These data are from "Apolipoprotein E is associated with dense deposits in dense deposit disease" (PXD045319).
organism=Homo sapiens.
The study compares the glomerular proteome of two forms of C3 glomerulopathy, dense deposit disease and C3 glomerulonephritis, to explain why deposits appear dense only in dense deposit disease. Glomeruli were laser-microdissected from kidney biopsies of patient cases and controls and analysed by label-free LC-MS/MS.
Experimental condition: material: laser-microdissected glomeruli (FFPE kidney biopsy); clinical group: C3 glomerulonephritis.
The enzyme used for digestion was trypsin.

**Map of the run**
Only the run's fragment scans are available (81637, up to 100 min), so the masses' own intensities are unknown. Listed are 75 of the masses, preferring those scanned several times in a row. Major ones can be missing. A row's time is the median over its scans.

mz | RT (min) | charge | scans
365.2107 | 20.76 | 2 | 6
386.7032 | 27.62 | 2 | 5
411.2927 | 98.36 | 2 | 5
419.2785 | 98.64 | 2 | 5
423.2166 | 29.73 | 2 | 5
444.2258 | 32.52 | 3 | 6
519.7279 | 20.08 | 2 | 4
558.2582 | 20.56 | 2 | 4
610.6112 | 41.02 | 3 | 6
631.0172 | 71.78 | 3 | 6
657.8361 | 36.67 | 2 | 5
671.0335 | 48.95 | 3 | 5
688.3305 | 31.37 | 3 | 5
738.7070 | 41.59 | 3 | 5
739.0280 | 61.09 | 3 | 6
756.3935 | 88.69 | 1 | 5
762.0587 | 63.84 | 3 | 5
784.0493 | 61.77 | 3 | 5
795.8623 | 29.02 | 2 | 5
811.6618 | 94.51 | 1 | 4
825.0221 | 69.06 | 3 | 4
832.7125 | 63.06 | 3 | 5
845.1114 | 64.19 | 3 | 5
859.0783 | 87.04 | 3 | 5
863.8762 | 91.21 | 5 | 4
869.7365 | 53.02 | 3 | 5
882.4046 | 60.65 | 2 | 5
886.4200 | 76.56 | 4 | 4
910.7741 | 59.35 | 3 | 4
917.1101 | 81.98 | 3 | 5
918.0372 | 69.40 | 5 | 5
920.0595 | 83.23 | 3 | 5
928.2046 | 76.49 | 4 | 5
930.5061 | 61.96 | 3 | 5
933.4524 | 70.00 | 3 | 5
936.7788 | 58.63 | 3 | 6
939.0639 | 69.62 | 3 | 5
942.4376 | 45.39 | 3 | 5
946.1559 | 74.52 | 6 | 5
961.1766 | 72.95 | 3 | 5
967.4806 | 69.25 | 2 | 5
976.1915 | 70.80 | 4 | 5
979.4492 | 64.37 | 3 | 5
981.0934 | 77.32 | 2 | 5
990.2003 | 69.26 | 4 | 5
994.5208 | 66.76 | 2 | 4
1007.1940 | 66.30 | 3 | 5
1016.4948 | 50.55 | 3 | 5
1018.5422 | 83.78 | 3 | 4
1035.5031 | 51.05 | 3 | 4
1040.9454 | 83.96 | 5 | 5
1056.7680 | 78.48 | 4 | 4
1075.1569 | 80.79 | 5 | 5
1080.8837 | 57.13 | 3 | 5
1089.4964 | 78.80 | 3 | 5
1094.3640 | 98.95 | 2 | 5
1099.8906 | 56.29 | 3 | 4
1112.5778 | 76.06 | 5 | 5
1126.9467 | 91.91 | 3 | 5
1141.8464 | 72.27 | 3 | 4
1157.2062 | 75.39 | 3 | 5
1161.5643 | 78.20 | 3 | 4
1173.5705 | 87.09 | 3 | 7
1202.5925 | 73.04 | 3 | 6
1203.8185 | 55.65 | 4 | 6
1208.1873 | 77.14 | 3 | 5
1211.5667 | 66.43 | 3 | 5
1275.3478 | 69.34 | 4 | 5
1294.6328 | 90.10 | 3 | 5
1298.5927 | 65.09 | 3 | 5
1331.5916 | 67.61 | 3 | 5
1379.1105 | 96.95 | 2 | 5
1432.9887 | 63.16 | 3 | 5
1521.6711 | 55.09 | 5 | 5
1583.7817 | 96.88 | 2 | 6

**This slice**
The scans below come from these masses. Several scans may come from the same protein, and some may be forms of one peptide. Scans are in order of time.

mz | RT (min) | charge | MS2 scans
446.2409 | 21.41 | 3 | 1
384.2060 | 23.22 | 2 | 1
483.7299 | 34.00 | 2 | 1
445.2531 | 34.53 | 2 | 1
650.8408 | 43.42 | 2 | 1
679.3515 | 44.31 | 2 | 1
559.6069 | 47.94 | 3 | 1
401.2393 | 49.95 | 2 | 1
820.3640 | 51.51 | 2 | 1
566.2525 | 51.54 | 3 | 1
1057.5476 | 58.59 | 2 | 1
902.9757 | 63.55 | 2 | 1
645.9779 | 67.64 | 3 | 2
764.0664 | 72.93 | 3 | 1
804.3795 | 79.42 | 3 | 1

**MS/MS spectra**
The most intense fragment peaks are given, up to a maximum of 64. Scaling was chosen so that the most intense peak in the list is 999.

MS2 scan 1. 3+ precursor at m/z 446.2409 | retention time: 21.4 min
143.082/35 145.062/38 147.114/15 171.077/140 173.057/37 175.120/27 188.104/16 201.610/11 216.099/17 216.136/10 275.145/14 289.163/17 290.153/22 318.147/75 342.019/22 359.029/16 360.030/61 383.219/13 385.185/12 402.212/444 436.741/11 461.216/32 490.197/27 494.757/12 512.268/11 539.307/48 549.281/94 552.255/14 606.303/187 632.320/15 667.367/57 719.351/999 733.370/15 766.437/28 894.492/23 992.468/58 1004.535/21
ID: [Carbamidomethyl]-VSAQQVQGVHAR - long shot, 35%
Labelled peaks: y1 = 175.120 | a2 = 216.136 | y3 = 383.219 | y5 = 539.307 | y6 = 667.367 | y7 = 766.437 | y8 = 894.492

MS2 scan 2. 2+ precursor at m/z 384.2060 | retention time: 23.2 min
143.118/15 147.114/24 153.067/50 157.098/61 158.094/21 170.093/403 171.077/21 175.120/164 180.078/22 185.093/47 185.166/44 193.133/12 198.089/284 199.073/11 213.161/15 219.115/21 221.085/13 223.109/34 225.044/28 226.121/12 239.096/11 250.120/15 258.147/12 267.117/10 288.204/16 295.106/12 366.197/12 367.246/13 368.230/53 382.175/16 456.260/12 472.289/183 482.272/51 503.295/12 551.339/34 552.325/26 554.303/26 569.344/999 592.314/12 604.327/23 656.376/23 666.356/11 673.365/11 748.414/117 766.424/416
ID: [Gln->pyro-Glu]-QSPSPLR - very likely, 90% / [Gln->pyro-Glu]-QSPSPIR - long shot, 10%
Labelled peaks (first sequence): int. SP-CO = 157.098 | y1-NH3 = 158.094 | a2 = 171.077 | y1 = 175.120 | int. SP = 185.093 | b2 = 199.073 | y2 = 288.204 | y3-H2O = 367.246 | y3-NH3 = 368.230 | y4 = 472.289 | y5-H2O = 551.339 | y5 = 569.344 | y6 = 656.376

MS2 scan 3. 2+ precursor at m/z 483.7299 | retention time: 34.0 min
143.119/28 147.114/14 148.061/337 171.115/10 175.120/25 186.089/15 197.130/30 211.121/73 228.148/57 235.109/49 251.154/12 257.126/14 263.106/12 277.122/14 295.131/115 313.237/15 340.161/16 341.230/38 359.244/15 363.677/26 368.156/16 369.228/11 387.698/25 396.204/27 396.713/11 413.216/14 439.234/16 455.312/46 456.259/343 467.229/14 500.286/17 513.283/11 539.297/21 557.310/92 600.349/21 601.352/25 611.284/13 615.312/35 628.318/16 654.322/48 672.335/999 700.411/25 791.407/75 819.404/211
ID: ARIN[Deamidated]TDFE - near certain, 99%
Labelled peaks: y1 = 148.061 | b2-NH3 = 211.121 | b2 = 228.148 | int. DF-CO = 235.109 | int. DF = 263.106 | y2-H2O = 277.122 | y2 = 295.131 | a3 = 313.237 | b3 = 341.230 | b4-NH3 = 439.234 | b4 = 456.259 | b5-H2O = 539.297 | b5 = 557.310 | b6-H2O = 654.322 | b6 = 672.335 | a7 = 791.407 | b7 = 819.404

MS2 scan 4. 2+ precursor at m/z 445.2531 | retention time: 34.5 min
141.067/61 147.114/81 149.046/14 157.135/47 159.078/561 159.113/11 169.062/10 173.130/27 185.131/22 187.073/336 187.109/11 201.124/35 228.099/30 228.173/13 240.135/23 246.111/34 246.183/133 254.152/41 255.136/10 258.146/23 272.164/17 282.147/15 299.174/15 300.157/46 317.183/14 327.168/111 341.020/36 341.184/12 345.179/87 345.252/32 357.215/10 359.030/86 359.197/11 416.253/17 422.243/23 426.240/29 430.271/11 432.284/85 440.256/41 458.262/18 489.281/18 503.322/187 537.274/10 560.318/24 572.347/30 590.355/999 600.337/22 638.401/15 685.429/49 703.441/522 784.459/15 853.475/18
ID: DALSASVVK - near certain, 99%
Labelled peaks: y1 = 147.114 | int. AL-CO = 157.135 | a2 = 159.078 | int. SV-CO = 159.113 | b2-H2O = 169.062 | int. LS-CO = 173.130 | int. AL = 185.131 | b2 = 187.073 | int. SV = 187.109 | int. LS = 201.124 | int. SAS-H2O = 228.099 | y2-H2O = 228.173 | int. ASV-H2O = 240.135 | int. SAS = 246.111 | y2 = 246.183 | int. ASV = 258.146 | a3 = 272.164 | b3-H2O = 282.147 | b3 = 300.157 | int. SASV = 345.179 | y3 = 345.252 | int. ASVV = 357.215 | int. LSAS = 359.197 | y4 = 432.284 | y5 = 503.322 | y6-H2O = 572.347 | y6 = 590.355 | y7-H2O = 685.429 | y7 = 703.441

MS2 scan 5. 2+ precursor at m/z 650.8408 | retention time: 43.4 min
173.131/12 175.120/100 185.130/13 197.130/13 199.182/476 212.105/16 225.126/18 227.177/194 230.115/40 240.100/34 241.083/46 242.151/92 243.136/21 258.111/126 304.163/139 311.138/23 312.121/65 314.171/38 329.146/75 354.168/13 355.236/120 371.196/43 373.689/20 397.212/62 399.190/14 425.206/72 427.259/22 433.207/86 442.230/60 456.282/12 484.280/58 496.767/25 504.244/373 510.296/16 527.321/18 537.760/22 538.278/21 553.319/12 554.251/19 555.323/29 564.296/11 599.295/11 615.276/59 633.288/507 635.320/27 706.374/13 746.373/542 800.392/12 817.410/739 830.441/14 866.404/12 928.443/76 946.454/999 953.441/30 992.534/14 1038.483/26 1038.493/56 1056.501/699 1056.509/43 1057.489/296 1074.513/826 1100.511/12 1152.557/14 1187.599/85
ID: LLQEALEAEER - near certain, 99%
Labelled peaks: y1 = 175.120 | int. AL = 185.130 | a2 = 199.182 | int. LE-H2O = 225.126 | b2 = 227.177 | int. QE-CO = 230.115 | int. QE-H2O = 240.100 | int. LQ = 242.151 | int. LE = 243.136 | int. QE = 258.111 | y2 = 304.163 | int. QEA-H2O = 311.138 | int. EAL = 314.171 | int. QEA = 329.146 | b3 = 355.236 | int. LQE = 371.196 | y6++ = 373.689 | y3 = 433.207 | int. LQEA = 442.230 | a4 = 456.282 | b4 = 484.280 | y4 = 504.244 | a5 = 527.321 | y9++ = 537.760 | b5 = 555.323 | y5-H2O = 615.276 | y5 = 633.288 | y6 = 746.373 | y7 = 817.410 | y8-H2O = 928.443 | y8 = 946.454 | y9-H2O = 1056.501 | y9-NH3 = 1057.489 | y9 = 1074.513 | y10 = 1187.599

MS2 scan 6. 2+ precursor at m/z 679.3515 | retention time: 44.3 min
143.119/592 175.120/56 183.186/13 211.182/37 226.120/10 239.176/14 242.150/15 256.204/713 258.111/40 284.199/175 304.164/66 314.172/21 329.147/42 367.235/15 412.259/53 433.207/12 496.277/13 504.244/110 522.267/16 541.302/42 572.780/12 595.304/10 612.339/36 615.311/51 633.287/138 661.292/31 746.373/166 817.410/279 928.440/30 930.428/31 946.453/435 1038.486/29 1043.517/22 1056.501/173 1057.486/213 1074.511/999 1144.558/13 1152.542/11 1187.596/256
Compared with scan 5, the neutral mass is about 57.02 Da heavier. Shared peaks include that scan's y3, y4, y5, y6, y7, y8, y9 and y10. Shifted by that mass: that scan's b2 to 284.199, b3 to 412.259, b4 to 541.302, b5 to 612.339.
ID: [Carbamidomethyl]-LLQEALEAEER - likely, 65%
Labelled peaks: a1 = 143.119 | y1 = 175.120 | int. LQ = 242.150 | a2 = 256.204 | int. QE = 258.111 | b2 = 284.199 | y2 = 304.164 | int. EAL = 314.172 | int. QEA = 329.147 | b3 = 412.259 | y3 = 433.207 | y4 = 504.244 | b4 = 541.302 | b5 = 612.339 | y5 = 633.287 | y6 = 746.373 | y7 = 817.410 | y8-H2O = 928.440 | y8 = 946.453 | y9-H2O = 1056.501 | y9-NH3 = 1057.486 | y9 = 1074.511 | y10 = 1187.596

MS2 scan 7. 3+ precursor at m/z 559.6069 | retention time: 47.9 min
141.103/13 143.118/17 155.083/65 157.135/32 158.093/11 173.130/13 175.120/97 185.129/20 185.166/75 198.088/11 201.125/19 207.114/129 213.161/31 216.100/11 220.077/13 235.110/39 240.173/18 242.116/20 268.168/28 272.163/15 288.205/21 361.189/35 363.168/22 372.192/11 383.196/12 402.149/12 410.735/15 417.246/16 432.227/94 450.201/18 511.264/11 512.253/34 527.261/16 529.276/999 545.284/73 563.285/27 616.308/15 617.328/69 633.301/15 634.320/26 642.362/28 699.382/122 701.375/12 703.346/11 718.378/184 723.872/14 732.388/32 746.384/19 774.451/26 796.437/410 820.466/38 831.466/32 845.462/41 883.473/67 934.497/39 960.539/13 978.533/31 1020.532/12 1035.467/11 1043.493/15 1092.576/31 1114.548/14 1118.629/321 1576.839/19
ID: SFQSLAC[Carbamidomethyl]SPGLPAADR - near certain, 99%
Labelled peaks: int. PG = 155.083 | int. LA-CO = 157.135 | y1-NH3 = 158.093 | int. SL-CO = 173.130 | y1 = 175.120 | int. LA = 185.129 | int. QS-H2O = 198.088 | int. SL = 201.125 | a2 = 207.114 | int. QS = 216.100 | b2 = 235.110 | int. SPG = 242.116 | int. PGL = 268.168 | int. SLA = 272.163 | y3 = 361.189 | b3 = 363.168 | int. C[Carbamidomethyl]SPG = 402.149 | y4 = 432.227 | b4 = 450.201 | y5-H2O = 511.264 | y5-NH3 = 512.253 | y5 = 529.276 | b5-H2O = 545.284 | b5 = 563.285 | b6-H2O = 616.308 | b6 = 634.320 | y6 = 642.362 | y7 = 699.382 | y8 = 796.437 | y9 = 883.473 | b10 = 1035.467 | y10 = 1043.493 | y11 = 1114.548
Likely interfering peptide: VLAGDKNFITAEELR/3 at m/z 559.31, with b2 = 213.161 | y2 = 288.205 | y3 = 417.246 | y5 = 617.328 | y6 = 718.378 | y7 = 831.466 | b8 = 845.462 | y8 = 978.533 | y9 = 1092.576 | y14 = 1576.839

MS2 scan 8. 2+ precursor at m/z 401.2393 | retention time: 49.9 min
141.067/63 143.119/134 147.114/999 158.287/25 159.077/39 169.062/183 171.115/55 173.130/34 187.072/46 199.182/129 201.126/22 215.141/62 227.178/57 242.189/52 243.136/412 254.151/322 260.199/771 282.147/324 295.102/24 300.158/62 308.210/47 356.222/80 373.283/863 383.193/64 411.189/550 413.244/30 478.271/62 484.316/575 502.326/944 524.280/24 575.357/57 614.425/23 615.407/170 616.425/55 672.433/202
ID: EGLELLK - very likely, 90%
Labelled peaks: int. GL-CO = 143.119 | y1 = 147.114 | a2 = 159.077 | b2-H2O = 169.062 | int. GL = 171.115 | b2 = 187.072 | int. LL-CO = 199.182 | int. LE-CO = 215.141 | int. LL = 227.178 | y2-H2O = 242.189 | int. LE = 243.136 | y2 = 260.199 | b3-H2O = 282.147 | b3 = 300.158 | y5++ = 308.210 | int. LEL = 356.222 | y3 = 373.283 | b4-H2O = 411.189 | int. GLEL = 413.244 | y4-H2O = 484.316 | y4 = 502.326 | b5-H2O = 524.280 | y5 = 615.407 | y6 = 672.433

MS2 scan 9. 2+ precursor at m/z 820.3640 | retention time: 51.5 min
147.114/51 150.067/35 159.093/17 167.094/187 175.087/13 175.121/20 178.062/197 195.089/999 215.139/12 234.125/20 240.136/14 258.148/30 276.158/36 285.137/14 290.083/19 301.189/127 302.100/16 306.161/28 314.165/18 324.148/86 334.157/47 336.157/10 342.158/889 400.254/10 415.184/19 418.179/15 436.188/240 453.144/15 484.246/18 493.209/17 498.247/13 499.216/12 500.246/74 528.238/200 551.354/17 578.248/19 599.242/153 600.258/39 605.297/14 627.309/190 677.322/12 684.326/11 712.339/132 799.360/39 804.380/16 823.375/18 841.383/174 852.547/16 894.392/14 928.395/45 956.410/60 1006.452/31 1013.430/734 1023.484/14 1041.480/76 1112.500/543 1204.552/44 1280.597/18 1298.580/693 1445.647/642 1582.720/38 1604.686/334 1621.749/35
ID: GHFWVGDELYC[Carbamidomethyl]EK - near certain, 99%
Labelled peaks: y1 = 147.114 | imm. W = 159.093 | a2 = 167.094 | b2 = 195.089 | y2-H2O = 258.148 | y2 = 276.158 | int. HF = 285.137 | int. C[Carbamidomethyl]E = 290.083 | int. GDE = 302.100 | int. FW-CO = 306.161 | a3 = 314.165 | b3-H2O = 324.148 | int. FW = 334.157 | b3 = 342.158 | int. GDEL = 415.184 | y3-H2O = 418.179 | y3 = 436.188 | int. YC[Carbamidomethyl]E = 453.144 | a4 = 500.246 | b4 = 528.238 | b5 = 627.309 | b6 = 684.326 | y5 = 712.339 | b7 = 799.360 | y6-H2O = 823.375 | y6 = 841.383 | b8 = 928.395 | y7 = 956.410 | y8 = 1013.430 | b9-H2O = 1023.484 | b9 = 1041.480 | y9 = 1112.500 | b10 = 1204.552 | y10 = 1298.580 | y11 = 1445.647 | y12 = 1582.720

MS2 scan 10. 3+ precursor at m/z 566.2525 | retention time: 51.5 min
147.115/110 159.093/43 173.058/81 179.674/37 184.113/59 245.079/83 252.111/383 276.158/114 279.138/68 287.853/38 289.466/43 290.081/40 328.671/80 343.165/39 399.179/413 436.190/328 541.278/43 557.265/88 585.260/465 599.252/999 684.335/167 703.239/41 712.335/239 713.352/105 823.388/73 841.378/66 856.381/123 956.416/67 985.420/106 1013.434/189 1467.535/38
Relative to scan 9, the neutral mass is about 57.02 Da heavier. Recurring here: that scan's y1, y2, y3, y5, y6, y7 and y8. Moved by the same mass: that scan's b2 to 252.111, b3 to 399.179, b4 to 585.260, b5 to 684.335, b7 to 856.381.
ID: [Carbamidomethyl]-GHFWVGDELYC[Carbamidomethyl]EK - likely, 70% / GH[Carbamidomethyl]FWVGDELYC[Carbamidomethyl]EK - long shot, 5%
Labelled peaks (first sequence): y1 = 147.115 | imm. W = 159.093 | int. GD = 173.058 | int. DE = 245.079 | b2 = 252.111 | y2 = 276.158 | int. C[Carbamidomethyl]E = 290.081 | b3 = 399.179 | y3 = 436.190 | a4 = 557.265 | b4 = 585.260 | y4 = 599.252 | b5 = 684.335 | y5 = 712.335 | y6-H2O = 823.388 | y6 = 841.378 | b7 = 856.381 | y7 = 956.416 | b8 = 985.420 | y8 = 1013.434

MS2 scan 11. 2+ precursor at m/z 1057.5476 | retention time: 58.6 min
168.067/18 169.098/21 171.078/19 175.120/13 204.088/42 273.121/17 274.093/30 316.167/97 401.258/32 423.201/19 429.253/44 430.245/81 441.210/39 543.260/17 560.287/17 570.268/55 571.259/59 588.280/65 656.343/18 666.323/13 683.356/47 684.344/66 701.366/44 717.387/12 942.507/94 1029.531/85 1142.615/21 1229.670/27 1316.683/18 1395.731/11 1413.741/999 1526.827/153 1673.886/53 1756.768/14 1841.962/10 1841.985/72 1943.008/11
ID: [Carbamidomethyl]-GGTPAFLPSSLSPQSSLPASR - long shot, 30%
Labelled peaks: int. PA = 169.098 | y1 = 175.120 | b3 = 273.121 | y3-NH3 = 316.167 | b5-H2O = 423.201 | int. PAFL = 429.253 | y4 = 430.245 | b5 = 441.210 | a6 = 560.287 | b6-H2O = 570.268 | b6 = 588.280 | b7-H2O = 683.356 | b7 = 701.366 | y7 = 717.387 | y9 = 942.507 | y10 = 1029.531 | y11 = 1142.615 | y12 = 1229.670 | y13 = 1316.683 | y14-H2O = 1395.731 | y14 = 1413.741 | y15 = 1526.827 | y16 = 1673.886 | y18 = 1841.985 | y19 = 1943.008

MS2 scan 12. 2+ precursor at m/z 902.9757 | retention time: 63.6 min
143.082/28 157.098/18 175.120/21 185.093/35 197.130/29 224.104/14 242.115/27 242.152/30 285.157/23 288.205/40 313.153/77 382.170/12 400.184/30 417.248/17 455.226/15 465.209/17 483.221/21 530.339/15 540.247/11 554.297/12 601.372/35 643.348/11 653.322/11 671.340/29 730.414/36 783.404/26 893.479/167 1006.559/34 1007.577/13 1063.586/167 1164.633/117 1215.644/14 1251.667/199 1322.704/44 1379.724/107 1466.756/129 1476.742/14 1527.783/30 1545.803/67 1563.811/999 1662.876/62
ID: AAVPSGASTGIYEALELR - near certain, 99%
Labelled peaks: b2 = 143.082 | int. PS-CO = 157.098 | y1 = 175.120 | int. PS = 185.093 | int. VP = 197.130 | int. PSG-H2O = 224.104 | int. PSG = 242.115 | b3 = 242.152 | y2 = 288.205 | int. PSGA = 313.153 | int. PSGAS = 400.184 | y3 = 417.248 | b7 = 554.297 | y5 = 601.372 | y6 = 730.414 | y7 = 893.479 | y8 = 1006.559 | y9 = 1063.586 | y10 = 1164.633 | y11 = 1251.667 | y12 = 1322.704 | y13 = 1379.724 | y14 = 1466.756 | y15-H2O = 1545.803 | y15 = 1563.811 | y16 = 1662.876

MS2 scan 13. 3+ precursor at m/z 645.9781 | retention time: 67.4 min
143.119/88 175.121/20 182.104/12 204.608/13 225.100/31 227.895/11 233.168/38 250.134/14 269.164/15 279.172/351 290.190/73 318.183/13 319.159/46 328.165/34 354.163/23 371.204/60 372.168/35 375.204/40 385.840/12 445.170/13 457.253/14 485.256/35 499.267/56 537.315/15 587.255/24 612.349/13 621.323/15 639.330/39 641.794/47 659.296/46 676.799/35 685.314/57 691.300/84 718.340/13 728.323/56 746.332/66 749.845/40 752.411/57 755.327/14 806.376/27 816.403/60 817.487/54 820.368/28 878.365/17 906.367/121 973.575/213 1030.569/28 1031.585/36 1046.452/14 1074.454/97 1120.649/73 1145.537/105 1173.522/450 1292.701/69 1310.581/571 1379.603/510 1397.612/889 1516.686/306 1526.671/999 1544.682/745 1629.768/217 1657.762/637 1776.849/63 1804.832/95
ID: RVDQC[Carbamidomethyl]SC[Carbamidomethyl]PAVHSFIFI - near certain, 99%
Labelled peaks: int. HS = 225.100 | b4++ = 250.134 | y2 = 279.172 | b3 = 371.204 | int. HSF = 372.168 | b7-NH3++ = 445.170 | int. HSFI = 485.256 | b4 = 499.267 | b10++ = 587.255 | y11++ = 639.330 | b5 = 659.296 | b6-H2O = 728.323 | b6 = 746.332 | b14-H2O++ = 820.368 | a7 = 878.365 | b7 = 906.367 | y9 = 1030.569 | a9 = 1046.452 | b9 = 1074.454 | b10 = 1173.522 | b11 = 1310.581 | b12-H2O = 1379.603 | b12 = 1397.612 | a13 = 1516.686 | b13-H2O = 1526.671 | b13 = 1544.682 | a14 = 1629.768 | b14 = 1657.762 | a15 = 1776.849 | b15 = 1804.832

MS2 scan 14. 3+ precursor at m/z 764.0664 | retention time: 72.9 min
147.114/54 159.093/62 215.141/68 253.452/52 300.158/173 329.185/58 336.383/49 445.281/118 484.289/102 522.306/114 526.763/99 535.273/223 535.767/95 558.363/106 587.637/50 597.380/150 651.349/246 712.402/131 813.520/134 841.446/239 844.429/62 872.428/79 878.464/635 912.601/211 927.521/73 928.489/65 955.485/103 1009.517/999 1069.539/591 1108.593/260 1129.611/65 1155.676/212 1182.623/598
ID: RVEVLDENNLVMNLEFSIR - near certain, 99%
Labelled peaks: b4 = 484.289 | y4 = 522.306 | b9-NH3++ = 526.763 | b9++ = 535.273 | b5 = 597.380 | y5 = 651.349 | b6 = 712.402 | b7 = 841.446 | y7 = 878.464 | b8 = 955.485 | y8 = 1009.517 | b9 = 1069.539 | y9 = 1108.593 | b10 = 1182.623

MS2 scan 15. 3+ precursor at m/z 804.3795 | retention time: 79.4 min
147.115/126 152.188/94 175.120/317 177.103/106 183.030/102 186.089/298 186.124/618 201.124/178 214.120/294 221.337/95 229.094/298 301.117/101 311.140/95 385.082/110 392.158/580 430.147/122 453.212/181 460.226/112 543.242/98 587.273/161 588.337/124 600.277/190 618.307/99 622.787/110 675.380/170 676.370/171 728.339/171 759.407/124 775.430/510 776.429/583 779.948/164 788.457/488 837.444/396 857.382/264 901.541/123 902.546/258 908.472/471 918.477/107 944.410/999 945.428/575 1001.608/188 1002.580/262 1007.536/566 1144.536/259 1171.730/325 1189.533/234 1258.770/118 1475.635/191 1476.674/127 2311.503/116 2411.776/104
ID: NNYLFGLISDESISEQFYDR selected as M+1 - near certain, 99%
Labelled peaks: y1 = 175.120 | b2 = 229.094 | b3 = 392.158 | y3 = 453.212 | y4 = 600.277 | y5 = 728.339 | y6 = 857.382 | b8-NH3 = 918.477 | y7 = 944.410 | y9 = 1144.536 | y12 = 1475.635

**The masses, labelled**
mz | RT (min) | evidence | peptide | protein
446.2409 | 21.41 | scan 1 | [Carbamidomethyl]-VSAQQVQGVHAR (only a guess) | SPP2, if the peptide is right
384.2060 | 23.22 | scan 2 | [Gln->pyro-Glu]-QSPSPLR | PDLIM2 (or a close relative)
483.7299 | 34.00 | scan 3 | ARIN[Deamidated]TDFE | SPP2
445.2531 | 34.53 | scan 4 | DALSASVVK | SPP2
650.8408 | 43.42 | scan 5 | LLQEALEAEER | PDLIM2
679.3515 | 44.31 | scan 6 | [Carbamidomethyl]-LLQEALEAEER (uncertain) | PDLIM2, if the peptide is right
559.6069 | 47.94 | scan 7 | SFQSLAC[Carbamidomethyl]SPGLPAADR | PDLIM2
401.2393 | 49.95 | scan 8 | EGLELLK | ENO1 (or a close relative)
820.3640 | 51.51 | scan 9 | GHFWVGDELYC[Carbamidomethyl]EK | PDLIM2
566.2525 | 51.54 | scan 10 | [Carbamidomethyl]-GHFWVGDELYC[Carbamidomethyl]EK (uncertain) | PDLIM2, if the peptide is right
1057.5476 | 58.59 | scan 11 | [Carbamidomethyl]-GGTPAFLPSSLSPQSSLPASR (only a guess) | PDLIM2, if the peptide is right
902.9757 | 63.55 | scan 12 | AAVPSGASTGIYEALELR | ENO1 (or a close relative)
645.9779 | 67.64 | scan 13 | RVDQC[Carbamidomethyl]SC[Carbamidomethyl]PAVHSFIFI | SBSPON
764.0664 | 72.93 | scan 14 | RVEVLDENNLVMNLEFSIR | SPP2
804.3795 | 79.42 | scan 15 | NNYLFGLISDESISEQFYDR selected as M+1 | SPP2

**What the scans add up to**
- Scans 2, 5, 7 and 9: 4 peptides of PDZ and LIM domain protein 2 (PDLIM2, Q96JY6). These scans cover residues 71-77, 154-169, 244-254 and 324-336 of its 352 residues. 1 of the peptides could also come from a close relative. Scans 6, 10 and 11 may belong here too.
- Scans 3, 4, 14 and 15: 4 peptides of Secreted phosphoprotein 24 (SPP2, Q13103). These scans cover residues 42-50, 70-88, 162-181 and 204-211 of its 211 residues. Scan 1 may belong here too.
- Scans 8 and 12: 2 peptides of Alpha-enolase (ENO1, P06733). These scans cover residues 33-50 and 222-228 of its 434 residues. Each could also come from a close relative.